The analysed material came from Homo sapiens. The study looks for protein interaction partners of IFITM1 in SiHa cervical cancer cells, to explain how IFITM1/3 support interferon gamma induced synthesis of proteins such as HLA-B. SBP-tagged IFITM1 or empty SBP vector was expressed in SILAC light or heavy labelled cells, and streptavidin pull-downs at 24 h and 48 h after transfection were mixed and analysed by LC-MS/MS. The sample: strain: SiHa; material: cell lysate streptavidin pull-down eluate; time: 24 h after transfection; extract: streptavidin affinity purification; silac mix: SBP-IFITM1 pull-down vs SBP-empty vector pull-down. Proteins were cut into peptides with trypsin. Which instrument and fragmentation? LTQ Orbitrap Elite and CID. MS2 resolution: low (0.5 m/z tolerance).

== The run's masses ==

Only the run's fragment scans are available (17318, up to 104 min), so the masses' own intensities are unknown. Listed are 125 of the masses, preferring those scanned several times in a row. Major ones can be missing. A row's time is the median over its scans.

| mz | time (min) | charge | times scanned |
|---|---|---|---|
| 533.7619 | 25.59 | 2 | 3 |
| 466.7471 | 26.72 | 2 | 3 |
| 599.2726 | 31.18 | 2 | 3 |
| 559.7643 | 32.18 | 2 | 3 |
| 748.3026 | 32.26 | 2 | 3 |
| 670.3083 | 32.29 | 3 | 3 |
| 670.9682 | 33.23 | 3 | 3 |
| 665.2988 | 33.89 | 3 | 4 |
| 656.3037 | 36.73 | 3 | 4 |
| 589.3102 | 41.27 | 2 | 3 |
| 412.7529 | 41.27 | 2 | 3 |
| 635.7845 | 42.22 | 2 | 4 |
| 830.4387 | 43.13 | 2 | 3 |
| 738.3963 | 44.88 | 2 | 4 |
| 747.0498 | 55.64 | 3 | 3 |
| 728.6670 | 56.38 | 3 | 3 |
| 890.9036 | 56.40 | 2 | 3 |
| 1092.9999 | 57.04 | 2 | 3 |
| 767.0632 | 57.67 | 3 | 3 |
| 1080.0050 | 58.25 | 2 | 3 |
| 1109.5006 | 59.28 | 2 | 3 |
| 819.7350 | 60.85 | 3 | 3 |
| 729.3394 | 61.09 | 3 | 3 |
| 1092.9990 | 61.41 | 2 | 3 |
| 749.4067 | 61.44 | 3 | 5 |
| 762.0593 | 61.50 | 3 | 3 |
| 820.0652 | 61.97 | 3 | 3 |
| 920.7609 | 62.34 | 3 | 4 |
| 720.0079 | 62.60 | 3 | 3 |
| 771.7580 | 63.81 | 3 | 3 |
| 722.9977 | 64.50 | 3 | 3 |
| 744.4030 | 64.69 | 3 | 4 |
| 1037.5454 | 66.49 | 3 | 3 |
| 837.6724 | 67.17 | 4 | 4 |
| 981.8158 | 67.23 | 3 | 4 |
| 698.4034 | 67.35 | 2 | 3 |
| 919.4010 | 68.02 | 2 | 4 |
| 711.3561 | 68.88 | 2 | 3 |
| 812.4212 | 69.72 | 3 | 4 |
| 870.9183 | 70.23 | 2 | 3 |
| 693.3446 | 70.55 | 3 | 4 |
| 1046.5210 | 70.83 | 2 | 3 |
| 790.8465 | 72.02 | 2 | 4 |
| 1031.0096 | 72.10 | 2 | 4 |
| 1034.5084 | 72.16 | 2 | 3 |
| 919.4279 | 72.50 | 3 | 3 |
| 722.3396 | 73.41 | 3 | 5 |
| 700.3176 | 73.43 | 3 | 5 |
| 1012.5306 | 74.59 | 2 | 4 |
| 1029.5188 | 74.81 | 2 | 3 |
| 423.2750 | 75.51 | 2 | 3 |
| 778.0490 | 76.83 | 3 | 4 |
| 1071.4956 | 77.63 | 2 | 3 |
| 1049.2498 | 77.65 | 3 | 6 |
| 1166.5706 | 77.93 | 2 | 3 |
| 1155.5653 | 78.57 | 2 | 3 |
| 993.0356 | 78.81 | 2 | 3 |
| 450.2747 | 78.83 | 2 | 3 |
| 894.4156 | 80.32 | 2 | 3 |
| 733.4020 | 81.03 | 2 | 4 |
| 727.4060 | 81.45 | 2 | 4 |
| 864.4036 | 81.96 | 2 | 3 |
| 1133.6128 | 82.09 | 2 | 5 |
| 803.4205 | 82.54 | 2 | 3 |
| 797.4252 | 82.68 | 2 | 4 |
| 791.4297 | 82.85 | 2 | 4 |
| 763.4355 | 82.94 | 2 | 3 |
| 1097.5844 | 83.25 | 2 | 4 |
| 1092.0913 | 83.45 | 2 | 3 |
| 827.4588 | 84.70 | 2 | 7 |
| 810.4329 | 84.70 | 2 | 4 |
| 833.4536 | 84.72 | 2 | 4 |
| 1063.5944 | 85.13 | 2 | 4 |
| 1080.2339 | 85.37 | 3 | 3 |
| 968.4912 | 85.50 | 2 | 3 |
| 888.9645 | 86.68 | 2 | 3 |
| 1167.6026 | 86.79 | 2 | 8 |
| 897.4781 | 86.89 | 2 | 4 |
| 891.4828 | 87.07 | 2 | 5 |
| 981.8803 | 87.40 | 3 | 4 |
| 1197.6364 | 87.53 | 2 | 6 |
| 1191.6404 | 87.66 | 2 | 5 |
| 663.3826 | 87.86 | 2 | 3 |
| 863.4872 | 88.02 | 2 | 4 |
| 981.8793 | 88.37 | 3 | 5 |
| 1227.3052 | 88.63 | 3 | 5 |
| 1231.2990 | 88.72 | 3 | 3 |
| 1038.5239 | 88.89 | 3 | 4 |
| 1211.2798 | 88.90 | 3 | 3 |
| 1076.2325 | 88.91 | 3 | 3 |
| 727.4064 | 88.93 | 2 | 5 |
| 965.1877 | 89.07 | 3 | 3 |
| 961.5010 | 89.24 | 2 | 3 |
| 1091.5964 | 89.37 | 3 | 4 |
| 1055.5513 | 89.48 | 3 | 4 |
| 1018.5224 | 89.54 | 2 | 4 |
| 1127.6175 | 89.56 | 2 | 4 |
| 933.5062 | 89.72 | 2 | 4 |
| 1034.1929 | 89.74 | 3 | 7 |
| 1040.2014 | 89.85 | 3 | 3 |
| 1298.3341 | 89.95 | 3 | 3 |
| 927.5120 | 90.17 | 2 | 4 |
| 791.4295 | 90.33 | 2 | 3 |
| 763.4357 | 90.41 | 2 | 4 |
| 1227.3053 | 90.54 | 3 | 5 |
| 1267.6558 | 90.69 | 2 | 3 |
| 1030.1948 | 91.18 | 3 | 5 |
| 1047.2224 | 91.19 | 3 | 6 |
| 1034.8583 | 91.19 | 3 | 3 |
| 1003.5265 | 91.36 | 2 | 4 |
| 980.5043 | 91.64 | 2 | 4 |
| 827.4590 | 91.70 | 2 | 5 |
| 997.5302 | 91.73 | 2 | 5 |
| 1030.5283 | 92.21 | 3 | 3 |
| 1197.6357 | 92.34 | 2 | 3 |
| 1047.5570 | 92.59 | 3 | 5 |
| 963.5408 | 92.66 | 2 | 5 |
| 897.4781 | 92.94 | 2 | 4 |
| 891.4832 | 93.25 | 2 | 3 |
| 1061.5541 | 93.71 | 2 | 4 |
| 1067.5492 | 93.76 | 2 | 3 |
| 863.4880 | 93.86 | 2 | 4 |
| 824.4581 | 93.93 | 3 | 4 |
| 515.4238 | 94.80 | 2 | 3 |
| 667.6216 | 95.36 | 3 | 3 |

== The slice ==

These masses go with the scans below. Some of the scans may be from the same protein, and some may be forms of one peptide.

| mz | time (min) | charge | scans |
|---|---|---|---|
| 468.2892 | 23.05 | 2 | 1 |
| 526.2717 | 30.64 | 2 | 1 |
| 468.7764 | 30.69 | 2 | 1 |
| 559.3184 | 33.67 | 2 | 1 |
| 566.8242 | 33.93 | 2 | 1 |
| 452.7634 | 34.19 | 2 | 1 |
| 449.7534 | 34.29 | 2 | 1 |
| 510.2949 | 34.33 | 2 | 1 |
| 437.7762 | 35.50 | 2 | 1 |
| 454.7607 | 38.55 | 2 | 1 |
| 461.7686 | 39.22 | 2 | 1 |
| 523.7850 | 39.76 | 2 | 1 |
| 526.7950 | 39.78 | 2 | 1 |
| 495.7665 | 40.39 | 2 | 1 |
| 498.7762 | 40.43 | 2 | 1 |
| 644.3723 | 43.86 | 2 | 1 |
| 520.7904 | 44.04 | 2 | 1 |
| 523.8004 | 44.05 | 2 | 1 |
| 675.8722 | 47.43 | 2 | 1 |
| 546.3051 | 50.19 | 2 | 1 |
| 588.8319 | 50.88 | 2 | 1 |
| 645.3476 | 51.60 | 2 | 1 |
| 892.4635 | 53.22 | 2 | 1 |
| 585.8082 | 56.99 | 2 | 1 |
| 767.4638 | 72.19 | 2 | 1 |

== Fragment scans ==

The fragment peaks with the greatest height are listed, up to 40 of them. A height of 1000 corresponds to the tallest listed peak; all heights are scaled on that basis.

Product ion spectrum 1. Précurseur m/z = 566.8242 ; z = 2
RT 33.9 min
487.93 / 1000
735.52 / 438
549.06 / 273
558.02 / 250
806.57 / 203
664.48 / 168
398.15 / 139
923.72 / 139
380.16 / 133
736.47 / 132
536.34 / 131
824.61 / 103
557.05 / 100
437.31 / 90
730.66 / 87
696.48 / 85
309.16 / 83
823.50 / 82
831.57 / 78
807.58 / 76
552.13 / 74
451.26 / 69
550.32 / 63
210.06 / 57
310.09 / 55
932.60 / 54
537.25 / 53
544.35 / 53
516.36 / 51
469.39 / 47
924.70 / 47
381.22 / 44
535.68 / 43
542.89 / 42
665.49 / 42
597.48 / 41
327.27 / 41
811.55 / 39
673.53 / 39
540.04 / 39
Matches:
- TGPAAAQVQVGK[+6.0201] | confident, 99%
Source protein: Treacle protein (TCOF1, Q13428)
Peak labels: {"y2": 210.06, "y3 or b4-H2O": 309.16, "b4": 327.27, "b5-H2O": 380.16, "b5-H2O isotope": 381.22, "b5": 398.15, "y4": 437.31, "b6-H2O": 451.26, "b6": 469.39, "y10++": 487.93, "y11++": 516.36, "y5": 536.34, "y5 isotope": 537.25, "parent-H2O++": 558.02, "b7": 597.48, "y6": 664.48, "y6 isotope": 665.49, "b8": 696.48, "y7": 735.52, "y7 isotope": 736.47, "y8": 806.57, "b9": 824.61, "b10": 923.72, "b10 isotope": 924.70}

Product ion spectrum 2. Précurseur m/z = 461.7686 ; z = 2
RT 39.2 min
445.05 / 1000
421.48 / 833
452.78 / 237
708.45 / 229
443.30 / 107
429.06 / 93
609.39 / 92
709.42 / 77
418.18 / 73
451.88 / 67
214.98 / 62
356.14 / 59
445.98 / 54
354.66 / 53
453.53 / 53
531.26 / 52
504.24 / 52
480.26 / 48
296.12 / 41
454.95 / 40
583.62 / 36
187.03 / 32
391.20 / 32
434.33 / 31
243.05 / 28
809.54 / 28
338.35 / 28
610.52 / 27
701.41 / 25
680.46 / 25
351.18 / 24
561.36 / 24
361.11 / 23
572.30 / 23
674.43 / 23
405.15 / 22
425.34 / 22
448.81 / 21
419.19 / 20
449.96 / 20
Matches:
- LTVEEAVR[+6.0201] | confident, 99%
Source protein: Plectin (PLEC, Q15149) (or a close relative)
Peak labels: {"y3": 351.18, "b4-H2O": 425.34, "b4": 443.30, "parent-H2O++": 452.78, "y4": 480.26, "b5": 572.30, "y5": 609.39, "y5 isotope": 610.52, "y6": 708.45, "y6 isotope": 709.42, "y7": 809.54}

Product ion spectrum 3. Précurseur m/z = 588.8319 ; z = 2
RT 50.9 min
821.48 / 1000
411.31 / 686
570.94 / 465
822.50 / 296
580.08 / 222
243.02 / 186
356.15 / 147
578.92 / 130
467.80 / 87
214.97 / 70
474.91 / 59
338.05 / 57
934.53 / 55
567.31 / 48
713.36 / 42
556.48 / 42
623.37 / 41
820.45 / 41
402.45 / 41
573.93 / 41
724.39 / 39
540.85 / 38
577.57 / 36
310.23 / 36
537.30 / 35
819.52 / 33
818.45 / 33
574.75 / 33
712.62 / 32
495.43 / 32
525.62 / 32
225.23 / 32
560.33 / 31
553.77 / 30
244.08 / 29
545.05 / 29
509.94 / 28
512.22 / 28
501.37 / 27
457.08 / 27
Matches:
- ELIPTEEALR[+6.0201] | leaning, 80%
- something unlisted | doubtful, 20%
Source protein: Plectin (PLEC, Q15149), if the peptide is right
Peak labels: {"b2-H2O": 225.23, "b2": 243.02, "b3": 356.15, "y7++": 411.31, "y8++": 467.80, "parent-H2O++": 580.08, "y5": 623.37, "y6": 724.39, "y7": 821.48, "y7 isotope": 822.50, "y8": 934.53}

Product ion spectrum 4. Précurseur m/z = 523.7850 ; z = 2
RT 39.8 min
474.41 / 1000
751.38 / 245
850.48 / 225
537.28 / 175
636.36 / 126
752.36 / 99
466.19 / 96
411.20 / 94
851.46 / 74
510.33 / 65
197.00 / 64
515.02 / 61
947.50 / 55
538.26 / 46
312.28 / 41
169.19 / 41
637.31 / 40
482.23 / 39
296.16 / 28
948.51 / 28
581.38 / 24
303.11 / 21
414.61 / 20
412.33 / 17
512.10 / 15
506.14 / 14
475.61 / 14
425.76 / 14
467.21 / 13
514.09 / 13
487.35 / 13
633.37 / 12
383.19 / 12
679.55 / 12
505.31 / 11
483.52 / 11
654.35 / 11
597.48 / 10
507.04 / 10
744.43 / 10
Matches:
- VPVDVAYQR | confident, 99%
Source protein: Plectin (PLEC, Q15149) (or a close relative)
Peak labels: {"a2": 169.19, "b2": 197.00, "b3": 296.16, "y2": 303.11, "b4": 411.20, "b4 isotope": 412.33, "y3": 466.19, "y3 isotope": 467.21, "y8++": 474.41, "a5": 482.23, "b5": 510.33, "parent-H2O++": 515.02, "y4": 537.28, "y4 isotope": 538.26, "b6": 581.38, "y5": 636.36, "y5 isotope": 637.31, "b7": 744.43, "y6": 751.38, "y6 isotope": 752.36, "y7": 850.48, "y7 isotope": 851.46, "y8": 947.50, "y8 isotope": 948.51}

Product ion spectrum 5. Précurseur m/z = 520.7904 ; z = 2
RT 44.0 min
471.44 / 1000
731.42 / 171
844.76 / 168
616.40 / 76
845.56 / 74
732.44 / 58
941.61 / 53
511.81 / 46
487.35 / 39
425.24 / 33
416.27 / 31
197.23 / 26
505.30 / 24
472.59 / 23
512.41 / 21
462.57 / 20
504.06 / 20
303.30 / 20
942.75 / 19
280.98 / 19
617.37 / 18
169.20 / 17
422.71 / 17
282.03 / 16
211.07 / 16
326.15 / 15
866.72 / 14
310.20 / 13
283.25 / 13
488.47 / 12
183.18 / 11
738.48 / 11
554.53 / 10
Matches:
- VPLDEALQR | confident, 99%
Source protein: Plectin (PLEC, Q15149)
Peak labels: {"b2": 197.23, "y3": 416.27, "b4": 425.24, "y8++": 471.44, "y4": 487.35, "y4 isotope": 488.47, "parent-H2O++": 511.81, "y5": 616.40, "y5 isotope": 617.37, "y6": 731.42, "y6 isotope": 732.44, "b7": 738.48, "y8": 941.61, "y8 isotope": 942.75}

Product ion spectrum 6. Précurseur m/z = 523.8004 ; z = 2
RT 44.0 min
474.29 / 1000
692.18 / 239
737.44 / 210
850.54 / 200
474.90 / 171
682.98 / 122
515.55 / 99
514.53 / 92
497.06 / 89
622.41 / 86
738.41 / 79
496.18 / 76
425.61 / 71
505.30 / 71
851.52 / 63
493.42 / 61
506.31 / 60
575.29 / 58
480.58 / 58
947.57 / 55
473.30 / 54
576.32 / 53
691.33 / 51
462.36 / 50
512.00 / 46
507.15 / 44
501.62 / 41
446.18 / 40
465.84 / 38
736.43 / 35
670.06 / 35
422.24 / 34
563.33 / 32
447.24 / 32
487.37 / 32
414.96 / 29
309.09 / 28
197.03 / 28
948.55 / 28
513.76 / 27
Relative to scan 5, this peptide measures about 6.02 Da heavier. Recurring here: that scan's b2 and b7. Moved by the same mass: that scan's y3 to 422.24, y4 to 493.42, y5 to 622.41, y6 to 737.44, y8 to 947.57.
Matches:
- VPLDEALQR[+6.0201] | confident, 99%
Source protein: Plectin (PLEC, Q15149)
Peak labels: {"b2": 197.03, "y3": 422.24, "y8++": 474.29, "y4": 493.42, "parent-H2O++": 514.53, "y5": 622.41, "y6": 737.44, "b7": 738.41, "y7": 850.54, "y7 isotope": 851.52, "y8": 947.57, "y8 isotope": 948.55}

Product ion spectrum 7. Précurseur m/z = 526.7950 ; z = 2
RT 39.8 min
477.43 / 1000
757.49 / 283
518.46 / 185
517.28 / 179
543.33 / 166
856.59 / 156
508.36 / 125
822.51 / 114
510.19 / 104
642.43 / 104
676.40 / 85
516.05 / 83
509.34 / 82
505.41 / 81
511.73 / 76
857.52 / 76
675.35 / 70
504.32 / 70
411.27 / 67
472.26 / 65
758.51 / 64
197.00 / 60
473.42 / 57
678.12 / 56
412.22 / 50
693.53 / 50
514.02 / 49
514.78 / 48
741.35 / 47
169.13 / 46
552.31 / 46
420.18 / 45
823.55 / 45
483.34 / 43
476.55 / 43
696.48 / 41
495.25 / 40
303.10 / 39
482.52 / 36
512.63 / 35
Against scan 4, the neutral mass is about 6.02 Da heavier. The peaks in common include that scan's b4 and b5. Shifted by that mass: that scan's y3 to 472.26, y4 to 543.33, y5 to 642.43, y6 to 757.49, y7 to 856.59.
Matches:
- VPVDVAYQR[+6.0201] | confident, 99%
Source protein: Plectin (PLEC, Q15149) (or a close relative)
Peak labels: {"a2": 169.13, "b4": 411.27, "y3": 472.26, "y8++": 477.43, "b5": 510.19, "y4": 543.33, "y5": 642.43, "y6": 757.49, "y6 isotope": 758.51, "y7": 856.59, "y7 isotope": 857.52}

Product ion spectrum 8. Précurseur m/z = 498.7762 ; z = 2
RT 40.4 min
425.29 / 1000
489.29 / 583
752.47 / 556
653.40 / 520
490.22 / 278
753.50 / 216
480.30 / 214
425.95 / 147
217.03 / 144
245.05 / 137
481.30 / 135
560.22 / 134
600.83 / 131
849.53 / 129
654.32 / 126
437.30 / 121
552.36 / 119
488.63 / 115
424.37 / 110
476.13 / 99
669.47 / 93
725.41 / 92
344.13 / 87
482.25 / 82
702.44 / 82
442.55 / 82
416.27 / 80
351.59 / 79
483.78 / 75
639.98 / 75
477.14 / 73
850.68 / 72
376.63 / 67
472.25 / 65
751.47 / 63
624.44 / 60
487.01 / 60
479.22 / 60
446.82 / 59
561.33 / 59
Matches:
- FPVTDAVNK[+6.0201] | confident, 99%
Source protein: Plectin (PLEC, Q15149)
Peak labels: {"a2": 217.03, "b2": 245.05, "b3": 344.13, "y8-H2O++": 416.27, "y8++": 425.29, "y4": 437.30, "parent-H2O++": 489.29, "y5": 552.36, "b5": 560.22, "b5 isotope": 561.33, "y6": 653.40, "y6 isotope": 654.32, "a7": 702.44, "y7": 752.47, "y7 isotope": 753.50, "y8": 849.53, "y8 isotope": 850.68}

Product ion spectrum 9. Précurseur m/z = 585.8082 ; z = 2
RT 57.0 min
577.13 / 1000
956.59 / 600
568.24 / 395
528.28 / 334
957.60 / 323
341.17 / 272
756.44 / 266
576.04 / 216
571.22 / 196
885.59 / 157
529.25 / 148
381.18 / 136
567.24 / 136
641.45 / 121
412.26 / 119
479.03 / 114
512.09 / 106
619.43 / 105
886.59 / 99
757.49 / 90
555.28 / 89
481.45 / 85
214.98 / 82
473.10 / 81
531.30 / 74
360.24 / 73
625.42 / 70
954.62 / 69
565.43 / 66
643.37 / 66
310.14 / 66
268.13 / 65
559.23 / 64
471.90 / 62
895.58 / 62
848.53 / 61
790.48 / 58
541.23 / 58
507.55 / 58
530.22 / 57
Matches:
- LTAEDLFEAR[+6.0201] | confident, 99%
Source protein: Plectin (PLEC, Q15149)
Peak labels: {"b2": 214.98, "b3-H2O": 268.13, "y3": 381.18, "y8++": 479.03, "y4": 528.28, "y4 isotope": 529.25, "parent-H2O++": 577.13, "b6-H2O": 625.42, "y5": 641.45, "b6": 643.37, "y6": 756.44, "y6 isotope": 757.49, "b7": 790.48, "y7": 885.59, "y7 isotope": 886.59, "y8": 956.59, "y8 isotope": 957.60}

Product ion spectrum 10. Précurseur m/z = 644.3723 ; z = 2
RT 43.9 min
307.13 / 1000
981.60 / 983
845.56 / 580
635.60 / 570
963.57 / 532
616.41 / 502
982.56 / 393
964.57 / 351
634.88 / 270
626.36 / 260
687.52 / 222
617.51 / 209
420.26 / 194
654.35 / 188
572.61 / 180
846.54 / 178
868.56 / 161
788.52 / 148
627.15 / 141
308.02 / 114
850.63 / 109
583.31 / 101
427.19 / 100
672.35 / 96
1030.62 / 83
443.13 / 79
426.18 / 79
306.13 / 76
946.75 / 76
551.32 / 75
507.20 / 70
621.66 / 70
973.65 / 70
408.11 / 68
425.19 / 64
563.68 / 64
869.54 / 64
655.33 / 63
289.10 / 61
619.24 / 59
Matches:
- GSLGQGTAPVLPGK[+6.0201] | confident, 99%
Source protein: Treacle protein (TCOF1, Q13428)
Peak labels: {"y3": 307.13, "y4": 420.26, "b5-H2O": 425.19, "b5-NH3": 426.18, "b5": 443.13, "y12++": 572.61, "b7-H2O": 583.31, "y6": 616.41, "y6 isotope": 617.51, "parent-H2O++": 635.60, "b8-H2O": 654.35, "b8": 672.35, "y7": 687.52, "y8": 788.52, "y9": 845.56, "y9 isotope": 846.54, "b10": 868.56, "b10 isotope": 869.54, "b11-H2O": 963.57, "b11-H2O isotope": 964.57, "y10": 973.65, "b11": 981.60, "b11 isotope": 982.56, "y11": 1030.62}

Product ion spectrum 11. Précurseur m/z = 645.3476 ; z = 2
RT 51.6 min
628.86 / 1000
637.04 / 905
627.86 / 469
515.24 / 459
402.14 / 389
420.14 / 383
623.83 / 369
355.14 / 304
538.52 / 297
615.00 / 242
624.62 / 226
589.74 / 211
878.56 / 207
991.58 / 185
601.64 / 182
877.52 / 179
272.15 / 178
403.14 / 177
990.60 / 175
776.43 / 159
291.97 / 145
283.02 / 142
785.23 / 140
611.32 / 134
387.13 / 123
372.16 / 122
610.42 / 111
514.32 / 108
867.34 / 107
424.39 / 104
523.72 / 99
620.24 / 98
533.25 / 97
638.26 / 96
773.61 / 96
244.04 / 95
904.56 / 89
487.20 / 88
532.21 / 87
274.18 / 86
Matches:
- K[+43.0058]QITMEELVR | leaning, 75%
- something unlisted | doubtful, 25%
Source protein: Plectin (PLEC, Q15149), if the peptide is right
Peak labels: {"a2": 272.15, "y2": 274.18, "b2-NH3": 283.02, "y3": 387.13, "b4": 514.32, "y6": 776.43, "y7": 877.52, "y8": 990.60}

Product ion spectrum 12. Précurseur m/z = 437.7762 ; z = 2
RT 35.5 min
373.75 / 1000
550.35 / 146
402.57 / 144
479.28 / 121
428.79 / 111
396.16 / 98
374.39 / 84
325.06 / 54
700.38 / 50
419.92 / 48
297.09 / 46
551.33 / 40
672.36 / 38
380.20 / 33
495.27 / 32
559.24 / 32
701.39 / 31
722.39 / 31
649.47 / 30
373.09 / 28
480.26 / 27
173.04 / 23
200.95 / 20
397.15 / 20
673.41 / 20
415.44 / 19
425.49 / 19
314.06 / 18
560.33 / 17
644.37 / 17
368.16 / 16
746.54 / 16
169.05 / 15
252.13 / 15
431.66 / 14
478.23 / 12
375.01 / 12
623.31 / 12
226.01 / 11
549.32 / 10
Matches:
- AGPVAVQVK[+6.0201] | confident, 99%
Source protein: Treacle protein (TCOF1, Q13428)
Peak labels: {"y2": 252.13, "a4": 297.09, "b4": 325.06, "y7++": 373.75, "y3": 380.20, "b5": 396.16, "b5 isotope": 397.15, "y8++": 402.57, "parent-H2O++": 428.79, "y4": 479.28, "y4 isotope": 480.26, "b6": 495.27, "y5": 550.35, "y5 isotope": 551.33, "b7": 623.31, "y6": 649.47, "b8": 722.39}

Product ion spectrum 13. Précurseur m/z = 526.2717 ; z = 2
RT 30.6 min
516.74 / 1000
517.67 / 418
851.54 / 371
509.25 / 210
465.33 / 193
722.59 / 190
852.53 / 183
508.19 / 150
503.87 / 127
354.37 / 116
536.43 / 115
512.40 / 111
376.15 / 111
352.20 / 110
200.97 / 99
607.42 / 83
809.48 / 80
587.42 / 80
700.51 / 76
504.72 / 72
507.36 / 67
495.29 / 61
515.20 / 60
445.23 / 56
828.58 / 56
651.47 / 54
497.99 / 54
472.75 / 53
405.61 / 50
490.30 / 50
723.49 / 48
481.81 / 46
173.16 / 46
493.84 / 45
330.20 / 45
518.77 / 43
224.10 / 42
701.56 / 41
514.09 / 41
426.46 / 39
Matches:
- AEEDAALQAK[+6.0201] | confident, 99%
Source protein: Treacle protein (TCOF1, Q13428)
Peak labels: {"a2": 173.16, "b2": 200.97, "y2": 224.10, "b3": 330.20, "y3": 352.20, "y8++": 426.46, "b4": 445.23, "y4": 465.33, "y5": 536.43, "b6": 587.42, "y6": 607.42, "b7": 700.51, "b7 isotope": 701.56, "y7": 722.59, "y7 isotope": 723.49, "b8": 828.58, "y8": 851.54, "y8 isotope": 852.53}

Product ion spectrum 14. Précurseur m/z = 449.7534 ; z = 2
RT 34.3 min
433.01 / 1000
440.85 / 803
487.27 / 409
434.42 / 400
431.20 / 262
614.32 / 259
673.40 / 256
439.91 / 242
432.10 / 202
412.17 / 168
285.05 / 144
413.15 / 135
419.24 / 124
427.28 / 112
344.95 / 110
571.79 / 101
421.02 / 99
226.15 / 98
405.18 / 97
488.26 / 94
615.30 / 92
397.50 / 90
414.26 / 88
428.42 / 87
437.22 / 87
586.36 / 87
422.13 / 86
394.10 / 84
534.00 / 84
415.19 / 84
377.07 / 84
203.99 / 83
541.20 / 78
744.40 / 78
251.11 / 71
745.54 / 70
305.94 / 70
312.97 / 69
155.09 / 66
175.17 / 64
Matches:
- GPASVPSVGK | confident, 99%
Source protein: Treacle protein (TCOF1, Q13428)
Peak labels: {"b2": 155.09, "y2": 203.99, "b3": 226.15, "b4": 312.97, "b5-H2O": 394.10, "b5": 412.17, "parent-H2O++": 440.85, "y5": 487.27, "y5 isotope": 488.26, "y6": 586.36, "y7": 673.40, "y8": 744.40}

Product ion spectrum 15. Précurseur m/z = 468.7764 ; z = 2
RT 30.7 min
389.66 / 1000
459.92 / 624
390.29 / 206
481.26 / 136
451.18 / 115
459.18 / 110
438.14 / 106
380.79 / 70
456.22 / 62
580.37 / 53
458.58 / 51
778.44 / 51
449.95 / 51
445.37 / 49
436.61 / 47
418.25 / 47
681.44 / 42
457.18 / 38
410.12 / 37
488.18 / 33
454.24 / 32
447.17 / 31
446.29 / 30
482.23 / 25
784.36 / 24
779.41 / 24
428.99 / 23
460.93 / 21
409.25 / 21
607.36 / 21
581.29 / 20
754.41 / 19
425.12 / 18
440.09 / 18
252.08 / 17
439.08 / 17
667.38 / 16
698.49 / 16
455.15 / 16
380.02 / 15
Matches:
- TGPTVTQVK[+6.0201] | confident, 99%
Source protein: Treacle protein (TCOF1, Q13428)
Peak labels: {"y7++": 389.66, "y8++": 418.25, "b5-H2O": 438.14, "b5-H2O isotope": 439.08, "b5": 456.22, "parent-H2O++": 459.92, "y4": 481.26, "y4 isotope": 482.23, "y5": 580.37, "y5 isotope": 581.29, "y6": 681.44, "y7": 778.44, "y7 isotope": 779.41, "b8": 784.36}

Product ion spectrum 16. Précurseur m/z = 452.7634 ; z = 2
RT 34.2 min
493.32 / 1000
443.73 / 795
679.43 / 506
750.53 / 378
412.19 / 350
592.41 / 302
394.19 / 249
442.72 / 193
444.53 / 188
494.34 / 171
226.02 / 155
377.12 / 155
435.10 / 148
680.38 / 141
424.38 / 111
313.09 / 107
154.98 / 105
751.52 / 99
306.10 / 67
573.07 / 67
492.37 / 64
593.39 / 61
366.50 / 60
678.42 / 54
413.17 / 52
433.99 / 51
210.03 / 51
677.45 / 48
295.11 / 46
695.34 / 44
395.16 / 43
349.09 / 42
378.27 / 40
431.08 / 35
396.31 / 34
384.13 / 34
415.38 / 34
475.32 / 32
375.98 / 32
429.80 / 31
Against scan 14, this peptide measures about 6.02 Da heavier. Recurring here: that scan's b2, b3, b4 and b5. Moved by the same mass: scan 14's y2 to 210.03, y5 to 493.32, y6 to 592.41, y7 to 679.43, y8 to 750.53.
Matches:
- GPASVPSVGK[+6.0201] | confident, 99%
Source protein: Treacle protein (TCOF1, Q13428)
Peak labels: {"b2": 154.98, "y2": 210.03, "b3": 226.02, "b4-H2O": 295.11, "b4": 313.09, "b5-H2O": 394.19, "b5-H2O isotope": 395.16, "b5": 412.19, "b5 isotope": 413.17, "y9++": 424.38, "parent-H2O++": 443.73, "y5-H2O": 475.32, "y5": 493.32, "y5 isotope": 494.34, "y6": 592.41, "y6 isotope": 593.39, "b8-H2O": 677.45, "y7": 679.43, "y7 isotope": 680.38, "b8": 695.34, "y8": 750.53, "y8 isotope": 751.52}

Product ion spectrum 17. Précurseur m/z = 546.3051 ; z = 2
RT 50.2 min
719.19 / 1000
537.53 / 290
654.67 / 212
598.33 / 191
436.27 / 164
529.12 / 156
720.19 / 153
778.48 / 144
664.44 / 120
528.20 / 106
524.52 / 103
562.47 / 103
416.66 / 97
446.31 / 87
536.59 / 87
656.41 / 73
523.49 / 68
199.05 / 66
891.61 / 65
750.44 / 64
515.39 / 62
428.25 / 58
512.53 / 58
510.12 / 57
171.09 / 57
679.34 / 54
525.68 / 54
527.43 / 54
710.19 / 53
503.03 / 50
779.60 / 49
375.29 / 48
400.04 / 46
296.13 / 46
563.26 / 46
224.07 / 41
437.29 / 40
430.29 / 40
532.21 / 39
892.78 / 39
Matches:
- LSLNIDPDAK[+6.0201] | confident, 99%
Source protein: Endoplasmin (HSP90B1, P14625)
Peak labels: {"y2": 224.07, "b4": 428.25, "y4": 436.27, "y4 isotope": 437.29, "y8++": 446.31, "b5-H2O": 523.49, "parent-H2O++": 537.53, "b6": 656.41, "y6": 664.44, "y7": 778.48, "y7 isotope": 779.60, "y8": 891.61, "y8 isotope": 892.78}

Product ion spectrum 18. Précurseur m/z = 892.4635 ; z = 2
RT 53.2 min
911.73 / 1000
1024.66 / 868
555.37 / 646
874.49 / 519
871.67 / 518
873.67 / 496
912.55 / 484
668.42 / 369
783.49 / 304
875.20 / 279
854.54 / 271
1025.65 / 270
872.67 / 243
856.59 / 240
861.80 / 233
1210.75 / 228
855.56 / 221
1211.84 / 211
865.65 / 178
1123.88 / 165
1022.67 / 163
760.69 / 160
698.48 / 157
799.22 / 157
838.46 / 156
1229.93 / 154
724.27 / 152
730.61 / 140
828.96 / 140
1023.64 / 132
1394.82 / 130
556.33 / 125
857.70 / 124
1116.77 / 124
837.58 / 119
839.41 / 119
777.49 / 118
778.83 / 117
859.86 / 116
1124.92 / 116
Matches:
- LASTNSSVLGADLPSSMK[+6.0201] | fairly confident, 90%
Source protein: Treacle protein (TCOF1, Q13428)
Peak labels: {"y5": 555.37, "y6": 668.42, "y7": 783.49, "y8-NH3": 837.58, "y8": 854.54, "b9-NH3": 856.59, "b9-NH3 isotope": 857.70, "b9": 873.67, "y9": 911.73, "y9 isotope": 912.55, "y10": 1024.66, "y10 isotope": 1025.65, "b12": 1116.77, "y12": 1210.75, "y12 isotope": 1211.84, "y14-NH3": 1394.82}

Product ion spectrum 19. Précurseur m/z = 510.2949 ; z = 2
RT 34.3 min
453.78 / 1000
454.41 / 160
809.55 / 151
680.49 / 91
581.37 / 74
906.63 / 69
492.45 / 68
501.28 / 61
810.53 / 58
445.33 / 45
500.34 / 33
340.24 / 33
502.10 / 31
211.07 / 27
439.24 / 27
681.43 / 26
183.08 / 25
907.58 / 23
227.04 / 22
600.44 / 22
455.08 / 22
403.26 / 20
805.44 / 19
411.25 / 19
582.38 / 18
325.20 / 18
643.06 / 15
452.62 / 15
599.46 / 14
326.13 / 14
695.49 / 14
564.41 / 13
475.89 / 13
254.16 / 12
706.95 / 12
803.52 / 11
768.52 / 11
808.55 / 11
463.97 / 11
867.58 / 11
Matches:
- LPEVQQATK[+6.0201] | confident, 99%
Source protein: Treacle protein (TCOF1, Q13428)
Peak labels: {"a2": 183.08, "b2": 211.07, "b3": 340.24, "b4": 439.24, "y8++": 453.78, "parent-H2O++": 501.28, "y5": 581.37, "y5 isotope": 582.38, "y6": 680.49, "y6 isotope": 681.43, "y7": 809.55, "y7 isotope": 810.53, "y8": 906.63, "y8 isotope": 907.58}

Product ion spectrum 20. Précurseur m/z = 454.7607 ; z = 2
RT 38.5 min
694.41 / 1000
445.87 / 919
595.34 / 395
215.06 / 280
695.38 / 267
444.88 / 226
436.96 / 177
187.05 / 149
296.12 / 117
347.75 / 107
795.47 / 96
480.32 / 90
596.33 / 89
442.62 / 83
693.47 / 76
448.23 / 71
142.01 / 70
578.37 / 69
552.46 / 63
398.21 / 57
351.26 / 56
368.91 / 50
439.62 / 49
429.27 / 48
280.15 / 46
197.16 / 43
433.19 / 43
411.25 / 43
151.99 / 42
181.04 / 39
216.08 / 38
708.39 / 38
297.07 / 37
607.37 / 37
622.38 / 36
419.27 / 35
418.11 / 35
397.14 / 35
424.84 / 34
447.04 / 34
Matches:
- LTVDEAVR[+6.0201] | confident, 99%
Source protein: Plectin (PLEC, Q15149)
Peak labels: {"y1": 181.04, "a2": 187.05, "b2-H2O": 197.16, "b2": 215.06, "y2": 280.15, "b3-H2O": 296.12, "y6++": 347.75, "y3": 351.26, "y7++": 398.21, "b4-H2O": 411.25, "b4": 429.27, "parent-H2O++": 445.87, "y4": 480.32, "y5-NH3": 578.37, "y5": 595.34, "y5 isotope": 596.33, "y6": 694.41, "y6 isotope": 695.38, "y7": 795.47}

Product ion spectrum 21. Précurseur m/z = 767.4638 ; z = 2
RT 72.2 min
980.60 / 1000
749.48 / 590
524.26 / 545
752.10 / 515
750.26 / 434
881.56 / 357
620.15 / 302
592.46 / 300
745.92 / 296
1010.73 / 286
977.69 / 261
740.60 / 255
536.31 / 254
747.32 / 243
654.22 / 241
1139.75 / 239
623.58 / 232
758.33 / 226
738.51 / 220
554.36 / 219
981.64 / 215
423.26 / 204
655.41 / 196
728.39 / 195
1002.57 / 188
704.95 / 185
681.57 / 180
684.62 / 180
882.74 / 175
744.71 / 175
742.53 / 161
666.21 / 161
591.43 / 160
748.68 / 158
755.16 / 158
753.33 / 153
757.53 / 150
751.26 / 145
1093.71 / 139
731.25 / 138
Matches:
- ILITIVEEVETLR[+6.0201] | confident, 99%
Source protein: Plectin (PLEC, Q15149)
Peak labels: {"b4-H2O": 423.26, "y4": 524.26, "b5-H2O": 536.31, "b5": 554.36, "y5": 623.58, "parent-H2O++": 758.33, "y7": 881.56, "y7 isotope": 882.74, "y8": 980.60, "y8 isotope": 981.64, "b9": 1010.73, "y9": 1093.71, "b10": 1139.75}

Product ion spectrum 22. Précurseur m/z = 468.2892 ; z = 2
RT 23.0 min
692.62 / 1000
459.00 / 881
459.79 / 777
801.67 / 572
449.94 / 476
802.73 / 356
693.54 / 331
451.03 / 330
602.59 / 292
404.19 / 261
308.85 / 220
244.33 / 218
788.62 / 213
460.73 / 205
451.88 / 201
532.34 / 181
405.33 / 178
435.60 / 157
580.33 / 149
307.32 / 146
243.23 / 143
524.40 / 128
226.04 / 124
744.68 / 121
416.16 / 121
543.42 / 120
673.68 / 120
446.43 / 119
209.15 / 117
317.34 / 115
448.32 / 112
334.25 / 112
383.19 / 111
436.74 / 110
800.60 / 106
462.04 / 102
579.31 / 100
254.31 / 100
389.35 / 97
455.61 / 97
Matches:
- K[+6.0201]GAAPTPPGK[+6.0201] | confident, 99%
Source protein: Treacle protein (TCOF1, Q13428)
Peak labels: {"y3": 307.32, "b4-NH3": 317.34, "b4": 334.25, "y4": 404.19, "parent-H2O++": 459.00, "b6": 532.34, "y6": 602.59, "y7": 673.68, "y8": 744.68, "y9": 801.67, "y9 isotope": 802.73}

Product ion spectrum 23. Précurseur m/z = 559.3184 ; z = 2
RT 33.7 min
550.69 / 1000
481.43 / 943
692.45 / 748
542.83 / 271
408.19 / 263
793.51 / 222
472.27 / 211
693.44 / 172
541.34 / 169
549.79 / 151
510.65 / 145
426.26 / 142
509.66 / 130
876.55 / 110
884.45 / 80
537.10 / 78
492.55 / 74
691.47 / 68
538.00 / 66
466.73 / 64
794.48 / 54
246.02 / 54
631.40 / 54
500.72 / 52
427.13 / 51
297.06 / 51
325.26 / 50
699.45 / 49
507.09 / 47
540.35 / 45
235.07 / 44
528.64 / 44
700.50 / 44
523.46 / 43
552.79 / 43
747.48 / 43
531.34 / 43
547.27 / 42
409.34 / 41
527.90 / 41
Matches:
- VGPATPSAQVGK[+6.0201] | leaning, 75%
- something unlisted | doubtful, 25%
Source protein: Treacle protein (TCOF1, Q13428), if the peptide is right
Peak labels: {"b4": 325.26, "b5-H2O": 408.19, "b5-H2O isotope": 409.34, "b5": 426.26, "b5 isotope": 427.13, "y10-H2O++": 472.27, "y10++": 481.43, "y11++": 509.66, "b6": 523.46, "parent-H2O++": 550.69, "y7": 692.45, "y7 isotope": 693.44, "y8": 793.51, "y8 isotope": 794.48}

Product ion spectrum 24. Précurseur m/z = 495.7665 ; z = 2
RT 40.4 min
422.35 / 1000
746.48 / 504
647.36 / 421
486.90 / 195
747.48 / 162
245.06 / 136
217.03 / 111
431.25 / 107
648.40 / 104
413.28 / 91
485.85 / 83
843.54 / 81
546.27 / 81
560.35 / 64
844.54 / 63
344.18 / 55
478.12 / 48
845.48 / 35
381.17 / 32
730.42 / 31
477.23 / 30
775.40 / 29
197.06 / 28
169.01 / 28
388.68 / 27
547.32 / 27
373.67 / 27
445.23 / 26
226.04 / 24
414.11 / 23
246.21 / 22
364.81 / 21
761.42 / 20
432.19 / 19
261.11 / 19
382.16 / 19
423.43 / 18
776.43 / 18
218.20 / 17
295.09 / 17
Against scan 8, the neutral mass is about 6.02 Da lighter. The peaks in common include that scan's b2, b3 and b5. Shifted by that mass: scan 8's y4 to 431.25, y5 to 546.27, y6 to 647.36, y7 to 746.48, y8 to 843.54.
Matches:
- FPVTDAVNK | confident, 99%
Source protein: Plectin (PLEC, Q15149)
Peak labels: {"a2": 217.03, "b2": 245.06, "y2": 261.11, "b3": 344.18, "y7++": 373.67, "y4-H2O or y8-H2O++": 413.28, "y8++": 422.35, "y4": 431.25, "y4 isotope": 432.19, "b4": 445.23, "parent-H2O++": 486.90, "y5": 546.27, "y5 isotope": 547.32, "b5": 560.35, "y6": 647.36, "y6 isotope": 648.40, "b7": 730.42, "y7": 746.48, "y7 isotope": 747.48, "y8": 843.54}

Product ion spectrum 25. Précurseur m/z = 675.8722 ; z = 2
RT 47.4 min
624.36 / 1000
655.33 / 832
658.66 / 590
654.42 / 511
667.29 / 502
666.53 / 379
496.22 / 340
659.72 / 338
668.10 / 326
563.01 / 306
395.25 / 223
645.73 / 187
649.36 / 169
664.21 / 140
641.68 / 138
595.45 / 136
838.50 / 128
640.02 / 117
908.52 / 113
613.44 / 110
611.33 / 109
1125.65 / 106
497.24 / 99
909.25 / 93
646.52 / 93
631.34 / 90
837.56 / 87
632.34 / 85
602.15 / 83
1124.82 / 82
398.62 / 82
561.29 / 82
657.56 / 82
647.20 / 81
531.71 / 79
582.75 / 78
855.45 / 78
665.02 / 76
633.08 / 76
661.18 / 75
Matches:
- LLSAEK[+43.0058]AVTGYR | fairly confident, 90%
Source protein: Plectin (PLEC, Q15149)
Peak labels: {"y3": 395.25, "y4": 496.22, "y4 isotope": 497.24, "y10++": 563.01, "y5": 595.45, "y6-NH3": 649.36, "y6": 666.53, "parent-H2O++": 667.29, "y7": 837.56, "b8-NH3": 838.50, "b8": 855.45, "y10": 1124.82}

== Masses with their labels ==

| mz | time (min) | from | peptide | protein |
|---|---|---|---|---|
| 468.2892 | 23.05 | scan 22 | K[+6.0201]GAAPTPPGK[+6.0201] | TCOF1 |
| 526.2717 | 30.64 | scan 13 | AEEDAALQAK[+6.0201] | TCOF1 |
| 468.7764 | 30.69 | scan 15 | TGPTVTQVK[+6.0201] | TCOF1 |
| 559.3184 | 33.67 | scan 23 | VGPATPSAQVGK[+6.0201] (uncertain) | TCOF1, if the peptide is right |
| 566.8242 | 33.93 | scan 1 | TGPAAAQVQVGK[+6.0201] | TCOF1 |
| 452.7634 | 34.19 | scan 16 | GPASVPSVGK[+6.0201] | TCOF1 |
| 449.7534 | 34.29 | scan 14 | GPASVPSVGK | TCOF1 |
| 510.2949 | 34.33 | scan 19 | LPEVQQATK[+6.0201] | TCOF1 |
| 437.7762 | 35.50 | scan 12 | AGPVAVQVK[+6.0201] | TCOF1 |
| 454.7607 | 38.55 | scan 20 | LTVDEAVR[+6.0201] | PLEC |
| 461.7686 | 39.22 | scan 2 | LTVEEAVR[+6.0201] | PLEC (or a close relative) |
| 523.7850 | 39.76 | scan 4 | VPVDVAYQR | PLEC (or a close relative) |
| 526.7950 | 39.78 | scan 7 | VPVDVAYQR[+6.0201] | PLEC (or a close relative) |
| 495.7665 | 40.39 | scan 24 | FPVTDAVNK | PLEC |
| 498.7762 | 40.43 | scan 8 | FPVTDAVNK[+6.0201] | PLEC |
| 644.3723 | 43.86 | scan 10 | GSLGQGTAPVLPGK[+6.0201] | TCOF1 |
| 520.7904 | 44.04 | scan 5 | VPLDEALQR | PLEC |
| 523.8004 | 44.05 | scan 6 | VPLDEALQR[+6.0201] | PLEC |
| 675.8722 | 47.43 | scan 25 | LLSAEK[+43.0058]AVTGYR | PLEC |
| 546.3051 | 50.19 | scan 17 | LSLNIDPDAK[+6.0201] | HSP90B1 |
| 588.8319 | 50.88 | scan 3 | ELIPTEEALR[+6.0201] (uncertain) | PLEC, if the peptide is right |
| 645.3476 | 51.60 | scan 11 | K[+43.0058]QITMEELVR (uncertain) | PLEC, if the peptide is right |
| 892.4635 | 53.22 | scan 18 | LASTNSSVLGADLPSSMK[+6.0201] | TCOF1 |
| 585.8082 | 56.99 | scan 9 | LTAEDLFEAR[+6.0201] | PLEC |
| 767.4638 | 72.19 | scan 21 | ILITIVEEVETLR[+6.0201] | PLEC |

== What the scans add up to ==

- Scans 1, 10, 12, 13, 14, 15, 16, 18, 19 and 22: 9 peptides of Treacle protein (TCOF1, Q13428). These scans cover residues 65-74, 105-122, 459-470, 592-600, 733-755, 843-852, 909-918 and 1130-1138 of its 1488 residues. Scan 23 may belong here too.
- Scans 2, 4, 5, 6, 7, 8, 9, 20, 21, 24 and 25: 8 peptides of Plectin (PLEC, Q15149). These scans cover residues 3213-3220, 3232-3243, 3424-3436, 3620-3628, 3784-3793, 4122-4129, 4467-4475 and 4543-4551 of its 4684 residues. 2 of the peptides could also come from a close relative. Scans 3 and 11 may belong here too.